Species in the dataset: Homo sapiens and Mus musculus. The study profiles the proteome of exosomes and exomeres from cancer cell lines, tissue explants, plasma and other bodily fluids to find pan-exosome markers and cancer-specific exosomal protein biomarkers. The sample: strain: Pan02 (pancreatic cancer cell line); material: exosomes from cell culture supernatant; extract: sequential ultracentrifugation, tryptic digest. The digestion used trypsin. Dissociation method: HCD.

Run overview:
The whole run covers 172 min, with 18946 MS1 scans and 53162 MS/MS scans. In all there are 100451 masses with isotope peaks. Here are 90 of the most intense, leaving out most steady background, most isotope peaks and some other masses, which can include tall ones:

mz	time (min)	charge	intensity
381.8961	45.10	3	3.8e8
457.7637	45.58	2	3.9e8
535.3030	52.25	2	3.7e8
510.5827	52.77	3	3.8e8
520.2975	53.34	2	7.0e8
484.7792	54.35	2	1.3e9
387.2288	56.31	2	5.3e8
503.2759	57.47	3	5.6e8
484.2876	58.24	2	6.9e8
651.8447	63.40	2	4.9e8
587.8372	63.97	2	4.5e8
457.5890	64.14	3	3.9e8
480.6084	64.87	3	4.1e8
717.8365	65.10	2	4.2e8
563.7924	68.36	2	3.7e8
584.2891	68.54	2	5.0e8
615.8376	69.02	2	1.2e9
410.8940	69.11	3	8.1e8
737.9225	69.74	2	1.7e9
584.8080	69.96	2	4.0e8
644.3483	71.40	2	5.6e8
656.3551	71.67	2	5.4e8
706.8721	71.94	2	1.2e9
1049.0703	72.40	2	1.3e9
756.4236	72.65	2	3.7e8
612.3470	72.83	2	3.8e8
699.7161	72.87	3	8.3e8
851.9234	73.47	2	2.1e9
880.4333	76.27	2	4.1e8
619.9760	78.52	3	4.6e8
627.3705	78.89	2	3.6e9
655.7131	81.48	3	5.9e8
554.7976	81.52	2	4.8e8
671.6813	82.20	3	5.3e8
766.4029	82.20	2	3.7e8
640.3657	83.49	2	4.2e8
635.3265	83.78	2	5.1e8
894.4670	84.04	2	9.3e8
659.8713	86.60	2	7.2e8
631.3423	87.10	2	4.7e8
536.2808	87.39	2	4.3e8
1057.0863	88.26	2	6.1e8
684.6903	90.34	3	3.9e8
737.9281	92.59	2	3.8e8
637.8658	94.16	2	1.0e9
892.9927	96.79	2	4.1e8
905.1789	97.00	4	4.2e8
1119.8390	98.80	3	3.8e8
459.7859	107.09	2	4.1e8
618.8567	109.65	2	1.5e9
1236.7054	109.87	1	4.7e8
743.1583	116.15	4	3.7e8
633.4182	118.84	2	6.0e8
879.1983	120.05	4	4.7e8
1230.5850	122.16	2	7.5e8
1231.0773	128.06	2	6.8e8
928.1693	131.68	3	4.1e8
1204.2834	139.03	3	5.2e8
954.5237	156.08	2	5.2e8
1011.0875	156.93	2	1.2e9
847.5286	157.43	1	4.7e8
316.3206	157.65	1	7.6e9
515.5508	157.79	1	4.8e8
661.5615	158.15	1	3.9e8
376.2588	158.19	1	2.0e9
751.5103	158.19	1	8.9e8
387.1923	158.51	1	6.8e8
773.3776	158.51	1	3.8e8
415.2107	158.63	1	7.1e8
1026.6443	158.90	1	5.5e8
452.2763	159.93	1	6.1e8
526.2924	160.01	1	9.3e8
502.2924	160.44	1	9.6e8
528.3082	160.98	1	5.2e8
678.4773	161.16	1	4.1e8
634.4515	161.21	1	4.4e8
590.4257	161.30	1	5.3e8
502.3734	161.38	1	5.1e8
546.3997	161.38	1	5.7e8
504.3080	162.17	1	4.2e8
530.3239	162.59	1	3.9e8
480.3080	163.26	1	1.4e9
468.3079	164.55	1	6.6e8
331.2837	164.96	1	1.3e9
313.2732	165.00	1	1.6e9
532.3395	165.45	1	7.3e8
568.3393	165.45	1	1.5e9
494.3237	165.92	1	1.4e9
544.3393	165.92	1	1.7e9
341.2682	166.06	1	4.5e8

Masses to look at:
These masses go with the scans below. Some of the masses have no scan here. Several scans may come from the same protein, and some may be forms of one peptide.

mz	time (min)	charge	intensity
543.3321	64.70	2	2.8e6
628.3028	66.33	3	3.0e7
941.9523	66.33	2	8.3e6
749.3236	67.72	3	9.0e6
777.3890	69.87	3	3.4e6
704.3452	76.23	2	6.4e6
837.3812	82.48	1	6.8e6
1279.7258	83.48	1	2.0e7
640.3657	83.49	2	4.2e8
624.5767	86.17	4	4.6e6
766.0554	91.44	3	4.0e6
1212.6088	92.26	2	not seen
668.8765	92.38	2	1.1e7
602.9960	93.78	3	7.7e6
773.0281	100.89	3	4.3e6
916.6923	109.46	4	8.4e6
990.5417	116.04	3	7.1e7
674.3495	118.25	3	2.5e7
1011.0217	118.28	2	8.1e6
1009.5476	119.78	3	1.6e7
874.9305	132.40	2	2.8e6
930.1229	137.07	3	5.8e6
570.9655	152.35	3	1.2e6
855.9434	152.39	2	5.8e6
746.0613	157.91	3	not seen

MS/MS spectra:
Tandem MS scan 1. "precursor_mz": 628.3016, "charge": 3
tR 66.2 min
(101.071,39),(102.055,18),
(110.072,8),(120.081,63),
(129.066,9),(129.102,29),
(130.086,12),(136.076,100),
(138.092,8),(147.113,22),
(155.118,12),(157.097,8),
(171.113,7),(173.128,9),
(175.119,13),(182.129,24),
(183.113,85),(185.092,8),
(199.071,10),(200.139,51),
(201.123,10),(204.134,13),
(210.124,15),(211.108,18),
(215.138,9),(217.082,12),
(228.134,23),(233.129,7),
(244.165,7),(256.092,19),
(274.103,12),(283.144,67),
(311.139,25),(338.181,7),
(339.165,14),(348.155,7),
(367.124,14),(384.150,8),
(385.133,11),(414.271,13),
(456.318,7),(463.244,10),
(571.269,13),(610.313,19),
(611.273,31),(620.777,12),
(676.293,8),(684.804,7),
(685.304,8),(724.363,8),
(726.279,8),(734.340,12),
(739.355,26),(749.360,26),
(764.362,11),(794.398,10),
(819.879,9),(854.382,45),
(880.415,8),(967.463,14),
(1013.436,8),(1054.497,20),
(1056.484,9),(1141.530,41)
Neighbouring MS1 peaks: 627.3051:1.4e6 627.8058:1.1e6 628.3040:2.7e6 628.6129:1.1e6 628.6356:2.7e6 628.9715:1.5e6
Candidates:
#1 QVQGSEISSIDEFC(+57.02)RK: 99%
Protein: Vacuolar protein sorting-associated protein 28 homolog (Vps28, Q9D1C8)
Ion assignments:
101.071  a1
102.055  immonium E
120.081  immonium F
129.102  y1-H2O
130.086  y1-NH3
147.113  y1
173.128  IS-CO internal
183.113  IS-H2O internal
199.071  SE-H2O internal
200.139  a2
201.123  IS internal
210.124  b2-H2O
211.108  b2-NH3
217.082  SE internal
228.134  b2
256.092  GSE-H2O internal
274.103  GSE internal
338.181  b3-H2O
339.165  b3-NH3
463.244  y3
571.269  y9^2+
610.313  y4
611.273  b6-H2O
724.363  b7-H2O
739.355  y5
764.362  y13^2+
819.879  y14-NH3^2+
854.382  y6
967.463  y7
1054.497  y8
1141.530  y9

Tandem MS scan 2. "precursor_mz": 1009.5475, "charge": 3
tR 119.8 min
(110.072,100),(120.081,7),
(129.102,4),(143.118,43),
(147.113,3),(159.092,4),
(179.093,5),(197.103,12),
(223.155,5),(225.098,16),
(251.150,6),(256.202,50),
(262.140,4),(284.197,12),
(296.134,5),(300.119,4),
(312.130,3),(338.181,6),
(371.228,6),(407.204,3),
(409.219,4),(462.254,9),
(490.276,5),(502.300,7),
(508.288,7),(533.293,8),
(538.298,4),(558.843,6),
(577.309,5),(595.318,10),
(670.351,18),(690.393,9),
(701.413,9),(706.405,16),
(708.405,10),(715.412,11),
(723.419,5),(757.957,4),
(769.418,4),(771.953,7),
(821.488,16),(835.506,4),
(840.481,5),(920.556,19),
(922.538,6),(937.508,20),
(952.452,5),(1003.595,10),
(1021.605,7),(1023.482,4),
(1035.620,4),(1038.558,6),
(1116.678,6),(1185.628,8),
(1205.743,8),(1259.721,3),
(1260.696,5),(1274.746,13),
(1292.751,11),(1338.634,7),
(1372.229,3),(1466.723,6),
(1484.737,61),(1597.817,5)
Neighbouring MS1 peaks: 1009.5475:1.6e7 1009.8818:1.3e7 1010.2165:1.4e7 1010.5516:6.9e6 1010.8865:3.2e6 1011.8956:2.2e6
Candidates:
#1 (+57.02)-LLSHSLLVTLASHLPSDFTPAVHASLDK: 70%
#2 something else: 30%
Protein: Hemoglobin subunit alpha (HBA, P01966, Bos taurus) (or a close relative), a common contaminant, if the peptide is right
Ion assignments:
110.072  immonium H
120.081  immonium F
129.102  y1-H2O
143.118  a1
147.113  y1
197.103  SH-CO internal
223.155  HL-CO internal
225.098  SH internal
251.150  HL internal
256.202  a2
262.140  y2
284.197  b2
296.134  ASH internal
300.119  PSD internal
312.130  SHS internal
338.181  LSH internal
371.228  b3
409.219  LASH internal
462.254  y4
490.276  b4-H2O
502.300  b9-H2O^2+
508.288  b4
533.293  y5
558.843  b10-H2O^2+
577.309  b5-H2O
595.318  b5
670.351  y6
690.393  b6-H2O
706.405  b13-H2O^2+
708.405  b6
715.412  b13^2+
769.418  y7
771.953  b14^2+
821.488  b7
920.556  b8
937.508  y9
1003.595  b9-H2O
1021.605  b9
1038.558  y10
1116.678  b10-H2O
1185.628  y11
1274.746  b12-H2O
1292.751  b12
1372.229  y26^2+
1466.723  y14-H2O
1484.737  y14
1597.817  y15

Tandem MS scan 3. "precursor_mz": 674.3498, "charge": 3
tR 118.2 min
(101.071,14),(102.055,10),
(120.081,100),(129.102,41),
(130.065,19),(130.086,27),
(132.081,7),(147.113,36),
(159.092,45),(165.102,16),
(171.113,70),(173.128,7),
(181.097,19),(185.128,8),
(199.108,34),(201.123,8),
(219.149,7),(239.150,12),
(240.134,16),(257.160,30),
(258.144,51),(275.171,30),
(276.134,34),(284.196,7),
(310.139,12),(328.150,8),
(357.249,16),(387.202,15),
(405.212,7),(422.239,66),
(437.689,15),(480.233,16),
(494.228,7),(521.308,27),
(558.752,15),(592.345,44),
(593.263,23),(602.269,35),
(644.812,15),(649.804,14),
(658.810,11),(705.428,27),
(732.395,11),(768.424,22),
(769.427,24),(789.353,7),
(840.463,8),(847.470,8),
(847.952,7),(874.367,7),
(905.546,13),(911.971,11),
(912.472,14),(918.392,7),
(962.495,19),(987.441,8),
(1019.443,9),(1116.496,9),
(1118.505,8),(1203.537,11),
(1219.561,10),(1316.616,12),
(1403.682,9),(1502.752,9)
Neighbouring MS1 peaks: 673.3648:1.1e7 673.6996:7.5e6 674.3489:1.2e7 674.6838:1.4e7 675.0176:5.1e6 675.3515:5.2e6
Candidates:
#1 PTETERC(+57.02)IESLIAVFQK: 99%
Protein: Protein S100-A11 (S100a11, P50543)
Ion assignments:
101.071  immonium Q
102.055  immonium E
120.081  immonium F
129.102  y1-H2O
130.086  y1-NH3
147.113  y1
171.113  a2
173.128  SL-CO internal
181.097  b2-H2O
185.128  IA internal
199.108  b2
201.123  SL internal
257.160  y2-H2O
258.144  y2-NH3
275.171  y2
276.134  FQ internal
284.196  IAV internal
310.139  b3-H2O
328.150  b3
405.212  y3-NH3
422.239  y3
437.689  b7^2+
494.228  b8^2+
521.308  y4
558.752  b9^2+
592.345  y5
593.263  b10-H2O^2+
602.269  b10^2+
649.804  b11-H2O^2+
658.810  b11^2+
705.428  y6
874.367  b7
905.546  y8
911.971  y15^2+
912.472  y15^2+ 13C
962.495  y16^2+
1116.496  b9
1203.537  b10
1316.616  b11

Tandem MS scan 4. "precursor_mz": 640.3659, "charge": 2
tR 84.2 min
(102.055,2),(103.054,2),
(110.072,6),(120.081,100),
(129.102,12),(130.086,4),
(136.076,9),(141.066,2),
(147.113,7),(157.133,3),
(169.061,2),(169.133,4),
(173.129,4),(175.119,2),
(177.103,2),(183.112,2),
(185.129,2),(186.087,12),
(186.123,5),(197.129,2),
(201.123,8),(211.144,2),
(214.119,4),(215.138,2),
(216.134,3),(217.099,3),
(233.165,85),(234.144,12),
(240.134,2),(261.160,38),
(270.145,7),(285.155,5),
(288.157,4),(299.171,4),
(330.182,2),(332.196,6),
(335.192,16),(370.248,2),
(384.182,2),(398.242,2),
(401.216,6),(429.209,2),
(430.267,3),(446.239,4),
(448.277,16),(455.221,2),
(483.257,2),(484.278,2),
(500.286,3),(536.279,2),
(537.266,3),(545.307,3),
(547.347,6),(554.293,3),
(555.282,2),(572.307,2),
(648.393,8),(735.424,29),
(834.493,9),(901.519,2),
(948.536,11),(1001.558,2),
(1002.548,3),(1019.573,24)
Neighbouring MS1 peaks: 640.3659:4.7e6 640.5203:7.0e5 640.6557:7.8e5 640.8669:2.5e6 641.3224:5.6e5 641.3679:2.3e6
Candidates:
#1 FLANVSTVLTSK: 99%
Protein: Hemoglobin subunit alpha (HBA, P01966, Bos taurus) (or a close relative), a common contaminant
Ion assignments:
120.081  immonium F
129.102  y1-H2O
130.086  y1-NH3
147.113  y1
157.133  LA-CO internal
173.129  TV-CO internal
183.112  TV-H2O internal
185.129  LA internal
186.087  AN internal
186.123  NV-CO internal
197.129  LT-H2O internal
201.123  TV internal
214.119  NV internal
215.138  LT internal
216.134  y2-H2O
233.165  a2
234.144  y2
261.160  b2
270.145  VST-H2O internal
285.155  ANV internal
288.157  VST internal
299.171  LAN internal
332.196  b3
335.192  y3
398.242  LANV internal
429.209  b4-NH3
430.267  y4-H2O
446.239  b4
448.277  y4
545.307  b5
547.347  y5
648.393  y6
735.424  y7
834.493  y8
948.536  y9
1001.558  y10-H2O
1002.548  y10-NH3
1019.573  y10

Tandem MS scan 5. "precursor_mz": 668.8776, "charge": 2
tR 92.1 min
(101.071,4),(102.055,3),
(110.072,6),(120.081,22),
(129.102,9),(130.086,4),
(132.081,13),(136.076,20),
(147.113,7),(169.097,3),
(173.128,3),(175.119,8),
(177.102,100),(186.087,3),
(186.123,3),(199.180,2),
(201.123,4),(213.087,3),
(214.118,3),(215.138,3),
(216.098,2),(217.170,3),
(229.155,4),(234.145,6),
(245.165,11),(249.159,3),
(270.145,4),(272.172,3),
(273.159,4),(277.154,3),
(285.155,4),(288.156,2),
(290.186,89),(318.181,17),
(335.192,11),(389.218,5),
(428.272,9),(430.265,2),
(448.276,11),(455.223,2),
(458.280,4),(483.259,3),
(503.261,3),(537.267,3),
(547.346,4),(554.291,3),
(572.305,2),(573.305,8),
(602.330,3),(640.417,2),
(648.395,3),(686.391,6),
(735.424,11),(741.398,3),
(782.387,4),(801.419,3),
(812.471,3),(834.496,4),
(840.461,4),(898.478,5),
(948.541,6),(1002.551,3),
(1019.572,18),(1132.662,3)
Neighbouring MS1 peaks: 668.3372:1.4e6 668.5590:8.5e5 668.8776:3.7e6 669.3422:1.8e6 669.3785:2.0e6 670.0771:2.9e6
Against scan 4, the neutral mass is about 57.02 Da heavier. Recurring here: scan 4's y3, y4, y5, y6, y7, y8, y9 and y10. Shifted by that mass: scan 4's b2 to 318.181, b3 to 389.218, b4 to 503.261, b5 to 602.330.
Candidates:
#1 (+57.02)-FLANVSTVLTSK: 85%
#2 something else: 15%
Protein: Hemoglobin subunit alpha (HBA, P01966, Bos taurus) (or a close relative), a common contaminant
Ion assignments:
120.081  immonium F
129.102  y1-H2O
130.086  y1-NH3
147.113  y1
173.128  TV-CO internal
177.102  a1
186.087  AN internal
186.123  NV-CO internal
201.123  TV internal
214.118  NV internal
215.138  LT internal
234.145  y2
270.145  VST-H2O internal
285.155  ANV internal
288.156  VST internal
290.186  a2
318.181  b2
335.192  y3
389.218  b3
430.265  y4-H2O
448.276  y4
503.261  b4
547.346  y5
602.330  b5
648.395  y6
735.424  y7
834.496  y8
948.541  y9
1019.572  y10
1132.662  y11

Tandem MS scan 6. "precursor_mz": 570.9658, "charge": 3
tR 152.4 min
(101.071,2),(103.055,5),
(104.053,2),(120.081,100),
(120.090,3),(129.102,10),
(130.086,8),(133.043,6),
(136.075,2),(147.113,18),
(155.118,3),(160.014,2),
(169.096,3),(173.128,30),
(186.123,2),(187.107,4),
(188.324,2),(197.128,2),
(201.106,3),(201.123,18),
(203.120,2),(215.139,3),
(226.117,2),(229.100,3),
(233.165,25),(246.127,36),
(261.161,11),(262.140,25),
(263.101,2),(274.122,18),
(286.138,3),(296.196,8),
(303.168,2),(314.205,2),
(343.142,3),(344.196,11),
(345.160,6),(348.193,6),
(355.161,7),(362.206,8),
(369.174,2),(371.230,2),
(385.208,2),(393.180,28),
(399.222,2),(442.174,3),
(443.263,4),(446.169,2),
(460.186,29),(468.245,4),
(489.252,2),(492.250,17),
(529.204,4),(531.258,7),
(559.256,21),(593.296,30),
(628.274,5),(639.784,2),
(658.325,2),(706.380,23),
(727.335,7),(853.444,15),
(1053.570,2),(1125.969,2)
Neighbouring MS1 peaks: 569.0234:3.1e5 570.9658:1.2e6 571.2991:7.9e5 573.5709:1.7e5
Candidates:
#1 C(+57.02)IADVVSLFITVMDK: 99%
Protein: Vacuolar protein sorting-associated protein 28 homolog (Vps28, Q9D1C8)
Ion assignments:
104.053  immonium M
120.081  immonium F
129.102  y1-H2O
130.086  y1-NH3
133.043  a1
147.113  y1
169.096  VS-H2O internal
173.128  SL-CO internal
187.107  VS internal
197.128  IT-H2O internal
201.123  SL internal
215.139  IT internal
233.165  LF-CO internal
246.127  a2
261.161  LF internal
262.140  y2
274.122  b2
286.138  ADV internal
296.196  ITV-H2O internal
314.205  ITV internal
344.196  FIT-H2O internal
345.160  b3
348.193  SLF internal
362.206  FIT internal
385.208  ADVV internal
393.180  y3
399.222  IADV internal
442.174  b4-H2O
460.186  b4
492.250  y4
531.258  a5
559.256  b5
593.296  y5
658.325  b6
706.380  y6
853.444  y7
1053.570  y9

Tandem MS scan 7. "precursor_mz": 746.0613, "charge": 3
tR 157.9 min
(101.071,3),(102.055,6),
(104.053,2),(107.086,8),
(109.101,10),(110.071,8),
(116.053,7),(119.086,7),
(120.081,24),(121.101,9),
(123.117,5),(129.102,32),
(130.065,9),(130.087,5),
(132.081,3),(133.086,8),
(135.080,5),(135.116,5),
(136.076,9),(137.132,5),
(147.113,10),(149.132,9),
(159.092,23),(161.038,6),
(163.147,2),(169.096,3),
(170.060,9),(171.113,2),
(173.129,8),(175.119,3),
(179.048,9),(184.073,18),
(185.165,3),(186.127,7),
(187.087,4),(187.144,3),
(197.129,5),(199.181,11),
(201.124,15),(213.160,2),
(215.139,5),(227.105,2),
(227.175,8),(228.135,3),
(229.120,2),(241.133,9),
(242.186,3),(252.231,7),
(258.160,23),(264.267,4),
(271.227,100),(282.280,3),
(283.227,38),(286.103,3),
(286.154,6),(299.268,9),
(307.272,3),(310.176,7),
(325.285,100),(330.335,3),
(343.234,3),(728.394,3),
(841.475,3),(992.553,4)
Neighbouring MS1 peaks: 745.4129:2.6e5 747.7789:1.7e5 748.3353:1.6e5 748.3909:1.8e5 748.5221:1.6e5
Candidates: unidentified

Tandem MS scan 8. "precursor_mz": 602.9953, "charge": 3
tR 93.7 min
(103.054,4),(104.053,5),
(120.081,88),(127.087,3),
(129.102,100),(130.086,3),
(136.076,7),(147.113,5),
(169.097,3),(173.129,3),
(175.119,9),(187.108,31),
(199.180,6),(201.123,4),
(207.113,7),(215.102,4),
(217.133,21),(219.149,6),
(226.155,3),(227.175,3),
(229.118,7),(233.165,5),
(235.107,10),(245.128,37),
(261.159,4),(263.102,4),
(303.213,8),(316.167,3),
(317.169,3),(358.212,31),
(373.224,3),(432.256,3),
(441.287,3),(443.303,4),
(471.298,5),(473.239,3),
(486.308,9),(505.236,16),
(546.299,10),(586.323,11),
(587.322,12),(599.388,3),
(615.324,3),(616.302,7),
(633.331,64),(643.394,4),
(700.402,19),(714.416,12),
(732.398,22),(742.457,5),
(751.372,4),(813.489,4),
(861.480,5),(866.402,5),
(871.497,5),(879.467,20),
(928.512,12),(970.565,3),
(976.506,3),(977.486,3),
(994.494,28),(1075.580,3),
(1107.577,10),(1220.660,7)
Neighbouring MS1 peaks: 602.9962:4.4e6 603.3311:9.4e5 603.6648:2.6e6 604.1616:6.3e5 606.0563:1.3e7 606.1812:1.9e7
Candidates: no reliable match

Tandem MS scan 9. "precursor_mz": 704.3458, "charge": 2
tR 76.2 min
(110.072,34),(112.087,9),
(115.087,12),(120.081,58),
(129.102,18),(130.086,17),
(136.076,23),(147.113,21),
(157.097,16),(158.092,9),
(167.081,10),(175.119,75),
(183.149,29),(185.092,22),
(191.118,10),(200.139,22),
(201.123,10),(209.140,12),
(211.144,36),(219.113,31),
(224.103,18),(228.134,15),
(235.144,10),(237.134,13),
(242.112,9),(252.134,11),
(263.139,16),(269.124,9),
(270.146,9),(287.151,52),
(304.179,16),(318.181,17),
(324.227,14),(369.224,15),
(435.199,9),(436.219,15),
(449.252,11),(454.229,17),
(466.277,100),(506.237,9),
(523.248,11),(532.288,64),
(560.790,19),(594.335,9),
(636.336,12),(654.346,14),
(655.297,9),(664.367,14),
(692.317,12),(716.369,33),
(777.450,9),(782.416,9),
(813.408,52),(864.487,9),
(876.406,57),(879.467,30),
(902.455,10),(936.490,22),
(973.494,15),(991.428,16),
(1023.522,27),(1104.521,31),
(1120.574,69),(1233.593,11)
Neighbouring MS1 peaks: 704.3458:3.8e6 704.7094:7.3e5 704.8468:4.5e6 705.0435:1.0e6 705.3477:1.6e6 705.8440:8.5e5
Candidates:
#1 FRLDC(+57.02)PLAMER: 99%
Protein: Vacuolar protein sorting-associated protein 28 homolog (Vps28, Q9D1C8)
Ion assignments:
112.087  immonium R-NH3
120.081  immonium F
158.092  y1-NH3
175.119  y1
287.151  b2-NH3
304.179  b2
435.199  y3
506.237  y4
532.288  b4
692.317  b5
716.369  y6
876.406  y7
902.455  b7
973.494  b8
991.428  y8
1104.521  b9
1233.593  b10

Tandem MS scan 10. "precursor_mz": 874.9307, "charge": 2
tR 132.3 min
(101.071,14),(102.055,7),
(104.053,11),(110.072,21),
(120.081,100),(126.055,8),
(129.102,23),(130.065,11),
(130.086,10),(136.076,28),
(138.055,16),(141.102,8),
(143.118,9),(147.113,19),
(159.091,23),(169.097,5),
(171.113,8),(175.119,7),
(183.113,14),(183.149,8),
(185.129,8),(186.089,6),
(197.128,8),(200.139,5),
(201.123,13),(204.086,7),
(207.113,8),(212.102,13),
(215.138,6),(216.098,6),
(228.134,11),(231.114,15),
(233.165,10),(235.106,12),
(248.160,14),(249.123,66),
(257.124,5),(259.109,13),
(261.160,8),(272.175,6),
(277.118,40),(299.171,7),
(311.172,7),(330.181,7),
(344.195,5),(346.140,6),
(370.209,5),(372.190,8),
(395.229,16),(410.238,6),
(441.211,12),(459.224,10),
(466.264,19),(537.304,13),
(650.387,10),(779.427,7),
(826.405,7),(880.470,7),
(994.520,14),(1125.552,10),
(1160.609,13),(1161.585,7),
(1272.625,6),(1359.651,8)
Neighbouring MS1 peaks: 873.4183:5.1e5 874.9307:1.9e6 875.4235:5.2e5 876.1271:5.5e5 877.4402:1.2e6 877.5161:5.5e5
Candidates:
#1 EFLSFMNTELAAFTK: 99%
Protein: Protein S100-A11 (S100a11, P50543)
Ion assignments:
102.055  a1
104.053  immonium M
120.081  immonium F
129.102  y1-H2O
130.086  y1-NH3
147.113  y1
183.113  LS-H2O internal
185.129  LA internal
201.123  LS internal
207.113  SF-CO internal
216.098  NT internal
233.165  FL-CO internal
235.106  SF internal
248.160  y2
249.123  a2
259.109  b2-H2O
261.160  FL internal
277.118  b2
372.190  b3-H2O
395.229  y3
459.224  b4-H2O
466.264  y4
537.304  y5
650.387  y6
779.427  y7
880.470  y8
994.520  y9
1125.552  y10
1272.625  y11
1359.651  y12

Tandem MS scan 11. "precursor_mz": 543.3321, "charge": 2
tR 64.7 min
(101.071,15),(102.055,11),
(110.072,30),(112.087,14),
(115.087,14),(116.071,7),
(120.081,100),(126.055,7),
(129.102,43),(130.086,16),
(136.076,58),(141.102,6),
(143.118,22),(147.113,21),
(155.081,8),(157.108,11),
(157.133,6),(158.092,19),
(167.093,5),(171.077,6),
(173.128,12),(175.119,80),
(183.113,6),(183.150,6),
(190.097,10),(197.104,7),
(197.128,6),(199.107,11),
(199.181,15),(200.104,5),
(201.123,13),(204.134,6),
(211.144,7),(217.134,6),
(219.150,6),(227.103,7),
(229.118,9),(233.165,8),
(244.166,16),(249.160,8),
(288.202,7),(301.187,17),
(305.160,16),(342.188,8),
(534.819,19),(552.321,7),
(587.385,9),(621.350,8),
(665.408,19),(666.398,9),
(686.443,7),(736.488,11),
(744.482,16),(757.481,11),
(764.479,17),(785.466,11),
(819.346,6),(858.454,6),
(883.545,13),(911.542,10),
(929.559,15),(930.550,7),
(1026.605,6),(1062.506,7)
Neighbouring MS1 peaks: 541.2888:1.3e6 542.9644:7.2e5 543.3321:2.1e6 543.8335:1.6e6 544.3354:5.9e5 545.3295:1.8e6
Candidates:
#1 RGQPLLVFR: 99%
Protein: D-3-phosphoglycerate dehydrogenase (Phgdh, Q61753)
Ion assignments:
101.071  immonium Q
112.087  immonium R-NH3
120.081  immonium F
157.108  y1-H2O
158.092  y1-NH3
175.119  y1
197.104  b2-NH3
305.160  y2-NH3
342.188  b3
534.819  prec-NH3^2+
552.321  b5
665.408  b6
736.488  a7
744.482  y6
764.479  b7
911.542  b8
929.559  y8

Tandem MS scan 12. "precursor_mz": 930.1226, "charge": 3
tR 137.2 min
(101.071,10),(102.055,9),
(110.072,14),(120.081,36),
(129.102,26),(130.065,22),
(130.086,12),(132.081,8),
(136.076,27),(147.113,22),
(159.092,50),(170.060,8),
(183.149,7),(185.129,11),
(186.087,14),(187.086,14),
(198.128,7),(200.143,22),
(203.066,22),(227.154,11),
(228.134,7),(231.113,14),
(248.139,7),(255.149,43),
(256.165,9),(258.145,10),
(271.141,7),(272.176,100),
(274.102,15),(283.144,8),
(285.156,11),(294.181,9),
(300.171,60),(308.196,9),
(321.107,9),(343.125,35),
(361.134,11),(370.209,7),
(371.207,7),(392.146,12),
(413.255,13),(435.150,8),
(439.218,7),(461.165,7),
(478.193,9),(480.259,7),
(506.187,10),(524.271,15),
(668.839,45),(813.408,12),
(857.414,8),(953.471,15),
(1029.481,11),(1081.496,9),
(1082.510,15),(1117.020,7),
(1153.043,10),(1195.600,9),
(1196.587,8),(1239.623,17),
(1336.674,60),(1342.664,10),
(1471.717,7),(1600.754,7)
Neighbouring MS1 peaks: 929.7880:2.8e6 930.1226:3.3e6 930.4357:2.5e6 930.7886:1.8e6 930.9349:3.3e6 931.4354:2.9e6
Candidates:
#1 WLLAAAGVEFEEEFLETREQYEK via the M+1 peak: 99%
Protein: Glutathione S-transferase A4 (Gsta4, P24472)
Ion assignments:
101.071  immonium Q
102.055  immonium E
120.081  immonium F
129.102  y1-H2O
130.086  y1-NH3
136.076  immonium Y
147.113  y1
159.092  immonium W
228.134  AGV internal
256.165  LAA internal
258.145  y2-H2O
271.141  AAAG internal
272.176  a2
300.171  b2
413.255  b3
439.218  y3
953.471  y7
1081.496  y17^2+
1082.510  y8
1117.020  y18^2+
1195.600  y9
1342.664  y10
1471.717  y11
1600.754  y12

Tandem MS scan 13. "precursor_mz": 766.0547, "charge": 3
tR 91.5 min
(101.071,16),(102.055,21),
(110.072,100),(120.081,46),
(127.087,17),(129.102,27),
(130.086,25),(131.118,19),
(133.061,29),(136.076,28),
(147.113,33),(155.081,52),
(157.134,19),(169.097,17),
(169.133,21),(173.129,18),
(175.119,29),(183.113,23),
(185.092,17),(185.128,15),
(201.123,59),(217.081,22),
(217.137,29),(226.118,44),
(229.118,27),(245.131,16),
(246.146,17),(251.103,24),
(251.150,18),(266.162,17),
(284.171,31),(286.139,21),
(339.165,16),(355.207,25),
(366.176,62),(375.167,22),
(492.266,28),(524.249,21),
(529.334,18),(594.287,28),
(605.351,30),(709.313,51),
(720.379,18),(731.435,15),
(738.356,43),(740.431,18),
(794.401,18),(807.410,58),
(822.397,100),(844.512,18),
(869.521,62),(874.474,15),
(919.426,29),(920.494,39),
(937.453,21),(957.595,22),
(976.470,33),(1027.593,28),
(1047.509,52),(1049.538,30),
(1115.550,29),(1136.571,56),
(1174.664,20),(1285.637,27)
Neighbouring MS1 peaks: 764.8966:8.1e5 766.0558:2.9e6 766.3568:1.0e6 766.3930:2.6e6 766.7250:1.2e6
Candidates:
#1 VEHLDDLPGALSELSDLHAHK: 99%
Protein: Hemoglobin subunit alpha (HBA, P01966, Bos taurus) (or a close relative), a common contaminant
Ion assignments:
102.055  immonium E
110.072  immonium H
127.087  PG-CO internal
129.102  y1-H2O
130.086  y1-NH3
147.113  y1
155.081  PG internal
157.134  AL-CO internal
185.128  AL internal
201.123  a2
217.081  SE internal
226.118  PGA internal
229.118  b2
251.150  HL internal
266.162  y2-H2O
284.171  y2
355.207  y3
366.176  b3
492.266  y4
594.287  b5
605.351  y5
709.313  b6
720.379  y6
794.401  a7
807.410  y7
822.397  b7
920.494  y8
976.470  b9
1047.509  b10
1049.538  y9
1136.571  y10

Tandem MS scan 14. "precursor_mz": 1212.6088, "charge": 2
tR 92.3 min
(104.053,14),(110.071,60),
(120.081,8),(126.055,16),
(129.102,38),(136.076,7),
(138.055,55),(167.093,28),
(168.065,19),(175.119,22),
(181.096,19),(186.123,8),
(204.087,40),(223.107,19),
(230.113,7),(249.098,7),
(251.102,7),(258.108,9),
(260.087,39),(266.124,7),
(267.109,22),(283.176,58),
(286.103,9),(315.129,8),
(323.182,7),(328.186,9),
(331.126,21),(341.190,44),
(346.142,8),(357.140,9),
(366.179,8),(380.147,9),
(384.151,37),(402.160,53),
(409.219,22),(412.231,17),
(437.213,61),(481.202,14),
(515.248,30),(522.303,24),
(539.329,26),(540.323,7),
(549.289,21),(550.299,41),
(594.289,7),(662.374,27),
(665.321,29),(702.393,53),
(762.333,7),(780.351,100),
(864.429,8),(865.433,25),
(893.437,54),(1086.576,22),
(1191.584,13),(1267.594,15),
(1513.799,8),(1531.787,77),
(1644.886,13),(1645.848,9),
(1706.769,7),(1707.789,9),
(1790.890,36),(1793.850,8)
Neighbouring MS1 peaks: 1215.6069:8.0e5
Candidates:
#1 AVEHLDDLPGALSELSDLHAH(+57.02)K: 40%
#2 something else: 60%
Protein: Hemoglobin subunit alpha (HBA, P01966, Bos taurus) (or a close relative), a common contaminant, if the peptide is right
Ion assignments:
110.071  immonium H
129.102  y1-H2O
323.182  y2-H2O
341.190  y2
366.179  VEH internal
409.219  a4
412.231  y3
437.213  b4
481.202  HLDD internal
522.303  a5
549.289  y4
550.299  b5
662.374  y5
665.321  b6
762.333  b7-H2O
780.351  b7
864.429  y7
893.437  b8
1531.787  y14
1644.886  y15

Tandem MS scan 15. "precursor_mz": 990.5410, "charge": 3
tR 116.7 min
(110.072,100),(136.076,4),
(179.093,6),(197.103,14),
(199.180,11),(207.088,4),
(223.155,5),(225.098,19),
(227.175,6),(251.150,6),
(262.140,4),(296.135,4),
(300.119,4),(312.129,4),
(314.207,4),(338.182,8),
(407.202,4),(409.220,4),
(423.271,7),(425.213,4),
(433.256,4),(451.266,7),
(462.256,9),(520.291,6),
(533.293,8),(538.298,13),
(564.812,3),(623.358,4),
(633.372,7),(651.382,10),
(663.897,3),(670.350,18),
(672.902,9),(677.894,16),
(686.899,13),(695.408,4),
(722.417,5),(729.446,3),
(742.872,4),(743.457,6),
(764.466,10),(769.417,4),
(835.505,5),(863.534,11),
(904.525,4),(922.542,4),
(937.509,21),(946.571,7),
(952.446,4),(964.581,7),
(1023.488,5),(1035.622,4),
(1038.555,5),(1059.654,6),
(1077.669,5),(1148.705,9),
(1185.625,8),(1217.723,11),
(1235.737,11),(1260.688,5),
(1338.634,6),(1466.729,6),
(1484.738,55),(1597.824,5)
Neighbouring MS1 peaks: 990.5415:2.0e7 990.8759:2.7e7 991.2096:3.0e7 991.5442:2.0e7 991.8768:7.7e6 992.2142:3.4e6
Candidates:
#1 LLSHSLLVTLASHLPSDFTPAVHASLDK: 99%
Protein: Hemoglobin subunit alpha (HBA, P01966, Bos taurus) (or a close relative), a common contaminant
Ion assignments:
110.072  immonium H
197.103  SH-CO internal
199.180  a2
207.088  SH-H2O internal
223.155  HL-CO internal
225.098  SH internal
227.175  b2
251.150  HL internal
262.140  y2
296.135  ASH internal
300.119  PSD internal
312.129  SHS internal
314.207  b3
338.182  LSH internal
409.220  LASH internal
423.271  a4
425.213  LSHS internal
433.256  b4-H2O
451.266  b4
462.256  y4
520.291  b5-H2O
533.293  y5
538.298  b5
633.372  b6-H2O
651.382  b6
670.350  y6
677.894  b13-H2O^2+
686.899  b13^2+
742.872  y14^2+
764.466  b7
769.417  y7
863.534  b8
937.509  y9
946.571  b9-H2O
964.581  b9
1038.555  y10
1059.654  b10-H2O
1077.669  b10
1148.705  b11
1185.625  y11
1217.723  b12-H2O
1235.737  b12
1466.729  y14-H2O
1484.738  y14
1597.824  y15

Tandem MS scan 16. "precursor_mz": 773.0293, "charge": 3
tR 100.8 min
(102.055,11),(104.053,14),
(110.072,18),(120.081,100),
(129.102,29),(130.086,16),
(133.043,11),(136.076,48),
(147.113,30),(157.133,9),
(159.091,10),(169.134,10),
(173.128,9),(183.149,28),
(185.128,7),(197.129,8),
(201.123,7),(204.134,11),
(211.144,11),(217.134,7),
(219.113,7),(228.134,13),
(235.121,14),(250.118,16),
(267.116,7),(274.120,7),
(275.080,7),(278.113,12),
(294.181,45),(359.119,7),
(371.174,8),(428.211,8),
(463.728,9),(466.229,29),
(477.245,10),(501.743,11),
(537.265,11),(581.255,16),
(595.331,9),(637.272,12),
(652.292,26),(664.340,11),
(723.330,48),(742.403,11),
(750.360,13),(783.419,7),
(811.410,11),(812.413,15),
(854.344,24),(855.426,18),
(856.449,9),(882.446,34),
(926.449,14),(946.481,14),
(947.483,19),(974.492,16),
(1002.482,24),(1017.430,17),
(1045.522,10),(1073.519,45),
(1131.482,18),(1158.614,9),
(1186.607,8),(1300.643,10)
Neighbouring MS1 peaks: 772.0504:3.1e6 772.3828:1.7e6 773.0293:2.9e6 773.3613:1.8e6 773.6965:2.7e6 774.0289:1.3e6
Candidates:
#1 FPNRLNMEAINYMAADGDFK: 99%
Protein: Galectin-1 (Lgals1, P16045)
Ion assignments:
102.055  immonium E
104.053  immonium M
120.081  immonium F
129.102  y1-H2O
130.086  y1-NH3
136.076  immonium Y
147.113  y1
157.133  AI-CO internal
185.128  AI internal
217.134  a2
228.134  LN internal
250.118  NY-CO internal
274.120  MAA internal
278.113  NY internal
294.181  y2
359.119  ADGD internal
428.211  EAIN internal
466.229  y4
501.743  b8^2+
537.265  b9^2+
581.255  y5
595.331  PNRLN internal
652.292  y6
723.330  y7
742.403  b6
855.426  b7-H2O
974.492  a8
1002.482  b8
1017.430  y9
1045.522  a9
1073.519  b9
1131.482  y10
1158.614  a10
1186.607  b10
1300.643  b11

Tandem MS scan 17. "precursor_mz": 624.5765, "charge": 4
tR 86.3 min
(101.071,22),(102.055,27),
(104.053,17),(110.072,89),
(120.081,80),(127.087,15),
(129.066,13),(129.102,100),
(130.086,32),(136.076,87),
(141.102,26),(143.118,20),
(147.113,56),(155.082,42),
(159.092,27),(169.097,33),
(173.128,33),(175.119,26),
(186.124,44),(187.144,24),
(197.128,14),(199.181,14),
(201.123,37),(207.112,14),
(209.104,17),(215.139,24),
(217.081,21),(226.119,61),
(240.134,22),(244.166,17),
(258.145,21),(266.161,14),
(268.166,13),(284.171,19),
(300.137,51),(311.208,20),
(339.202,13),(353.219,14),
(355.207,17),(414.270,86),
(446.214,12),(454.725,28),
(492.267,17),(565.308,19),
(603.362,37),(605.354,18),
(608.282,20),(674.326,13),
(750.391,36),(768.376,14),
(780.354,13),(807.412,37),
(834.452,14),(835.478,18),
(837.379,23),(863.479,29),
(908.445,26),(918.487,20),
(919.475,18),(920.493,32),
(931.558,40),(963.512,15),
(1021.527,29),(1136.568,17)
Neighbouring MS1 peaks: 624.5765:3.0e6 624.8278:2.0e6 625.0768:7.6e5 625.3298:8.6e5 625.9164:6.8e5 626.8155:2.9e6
Relative to scan 13, the neutral mass is about 199.13 Da heavier. Shared peaks include scan 13's y1, y2, y3, y4, y5, y7, y8 and y10. Moved by the same mass: that scan's b3 to 565.308 (b5 here), b6 to 908.445 (b8 here), b7 to 1021.527 (b9 here).
Candidates:
#1 KAVEHLDDLPGALSELSDLHAHK: 99%
Protein: Hemoglobin subunit alpha (HBA, P01966, Bos taurus) (or a close relative), a common contaminant
Ion assignments:
102.055  immonium E
110.072  immonium H
129.102  y1-H2O
130.086  y1-NH3
141.102  b3-H2O^2+
147.113  y1
226.119  PGA internal
266.161  y2-H2O
268.166  LPG internal
284.171  y2
339.202  LPGA internal
355.207  y3
446.214  b8-NH3^2+
454.725  b8^2+
492.267  y4
565.308  b5
605.354  y5
807.412  y7
908.445  b8
920.493  y8
1021.527  b9
1136.568  y10

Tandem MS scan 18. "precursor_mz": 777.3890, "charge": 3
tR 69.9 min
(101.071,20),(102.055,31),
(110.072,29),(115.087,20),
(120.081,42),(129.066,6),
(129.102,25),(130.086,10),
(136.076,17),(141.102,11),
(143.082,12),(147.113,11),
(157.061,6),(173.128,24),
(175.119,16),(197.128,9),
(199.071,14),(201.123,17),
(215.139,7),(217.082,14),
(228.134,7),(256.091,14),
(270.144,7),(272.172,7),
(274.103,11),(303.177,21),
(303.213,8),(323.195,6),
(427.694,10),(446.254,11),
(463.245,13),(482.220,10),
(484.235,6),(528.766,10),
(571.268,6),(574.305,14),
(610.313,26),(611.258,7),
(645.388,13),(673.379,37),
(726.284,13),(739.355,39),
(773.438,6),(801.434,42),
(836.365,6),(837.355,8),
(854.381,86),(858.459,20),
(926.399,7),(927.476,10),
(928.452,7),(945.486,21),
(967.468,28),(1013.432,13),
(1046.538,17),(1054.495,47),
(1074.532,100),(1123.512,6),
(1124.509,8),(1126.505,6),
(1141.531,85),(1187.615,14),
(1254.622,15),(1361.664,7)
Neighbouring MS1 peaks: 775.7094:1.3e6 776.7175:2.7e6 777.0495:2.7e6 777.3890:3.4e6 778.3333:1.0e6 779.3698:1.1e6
Candidates:
#1 AAFRQVQGSEISSIDEFC(+57.02)RK via the M+2 peak: 99%
Protein: Vacuolar protein sorting-associated protein 28 homolog (Vps28, Q9D1C8)
Ion assignments:
101.071  immonium Q
102.055  immonium E
115.087  a2
120.081  immonium F
129.102  y1-H2O
130.086  y1-NH3
143.082  b2
147.113  y1
173.128  IS-CO internal
199.071  SE-H2O internal
201.123  IS internal
217.082  SE internal
228.134  QV internal
256.091  GSE-H2O internal
274.103  GSE internal
303.213  y2
427.694  y6^2+
446.254  b4
463.245  y3
484.235  y7^2+
528.766  b10-H2O^2+
571.268  y9^2+
574.305  b5
610.313  y4
673.379  b6
739.355  y5
773.438  a7
801.434  b7
836.365  y6-H2O
837.355  y6-NH3
854.381  y6
858.459  b8
927.476  b9-H2O
928.452  b9-NH3
945.486  b9
967.468  y7
1046.538  a10
1054.495  y8
1074.532  b10
1123.512  y9-H2O
1124.509  y9-NH3
1141.531  y9
1187.615  b11
1254.622  y10
1361.664  b13

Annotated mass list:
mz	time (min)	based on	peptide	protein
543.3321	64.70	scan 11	RGQPLLVFR	Phgdh
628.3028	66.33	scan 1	QVQGSEISSIDEFC(+57.02)RK	Vps28
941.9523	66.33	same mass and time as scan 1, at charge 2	QVQGSEISSIDEFC(+57.02)RK	Vps28
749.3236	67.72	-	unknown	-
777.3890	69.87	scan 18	AAFRQVQGSEISSIDEFC(+57.02)RK via the M+2 peak	Vps28
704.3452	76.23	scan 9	FRLDC(+57.02)PLAMER	Vps28
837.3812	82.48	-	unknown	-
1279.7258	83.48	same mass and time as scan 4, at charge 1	FLANVSTVLTSK	HBA of Bos taurus (or a close relative), a contaminant
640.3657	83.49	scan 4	FLANVSTVLTSK	HBA of Bos taurus (or a close relative), a contaminant
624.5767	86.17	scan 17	KAVEHLDDLPGALSELSDLHAHK	HBA of Bos taurus (or a close relative), a contaminant
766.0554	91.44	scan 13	VEHLDDLPGALSELSDLHAHK	HBA of Bos taurus (or a close relative), a contaminant
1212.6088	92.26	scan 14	AVEHLDDLPGALSELSDLHAH(+57.02)K (only a guess)	HBA of Bos taurus (or a close relative), a contaminant, if the peptide is right
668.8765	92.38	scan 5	(+57.02)-FLANVSTVLTSK	HBA of Bos taurus (or a close relative), a contaminant
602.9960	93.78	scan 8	unknown	-
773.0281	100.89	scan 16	FPNRLNMEAINYMAADGDFK	Lgals1
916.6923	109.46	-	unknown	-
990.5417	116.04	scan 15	LLSHSLLVTLASHLPSDFTPAVHASLDK	HBA of Bos taurus (or a close relative), a contaminant
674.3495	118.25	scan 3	PTETERC(+57.02)IESLIAVFQK	S100a11
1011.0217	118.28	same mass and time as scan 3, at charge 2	PTETERC(+57.02)IESLIAVFQK	S100a11
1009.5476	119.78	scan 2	(+57.02)-LLSHSLLVTLASHLPSDFTPAVHASLDK (uncertain)	HBA of Bos taurus (or a close relative), a contaminant, if the peptide is right
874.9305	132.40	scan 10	EFLSFMNTELAAFTK	S100a11
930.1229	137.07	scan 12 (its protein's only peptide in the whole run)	WLLAAAGVEFEEEFLETREQYEK via the M+1 peak	Gsta4 (rests on one peptide)
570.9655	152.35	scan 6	C(+57.02)IADVVSLFITVMDK	Vps28
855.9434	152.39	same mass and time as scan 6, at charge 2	C(+57.02)IADVVSLFITVMDK	Vps28
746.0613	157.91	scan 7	unknown	-

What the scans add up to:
- Scans 1, 6, 9 and 18: 4 peptides of Vacuolar protein sorting-associated protein 28 homolog (Vps28, Q9D1C8). These scans cover residues 79-109 and 128-142 of its 221 residues.
- Scans 3 and 10: 2 peptides of Protein S100-A11 (S100a11, P50543). These scans cover residues 2-18 and 33-47 of its 98 residues.
- Scans 4, 5, 13, 15 and 17: 4 peptides of Hemoglobin subunit alpha (HBA, P01966, Bos taurus), a common contaminant. These scans cover residues 69-91 and 101-140 of its 142 residues. Scans 2 and 14 may belong here too.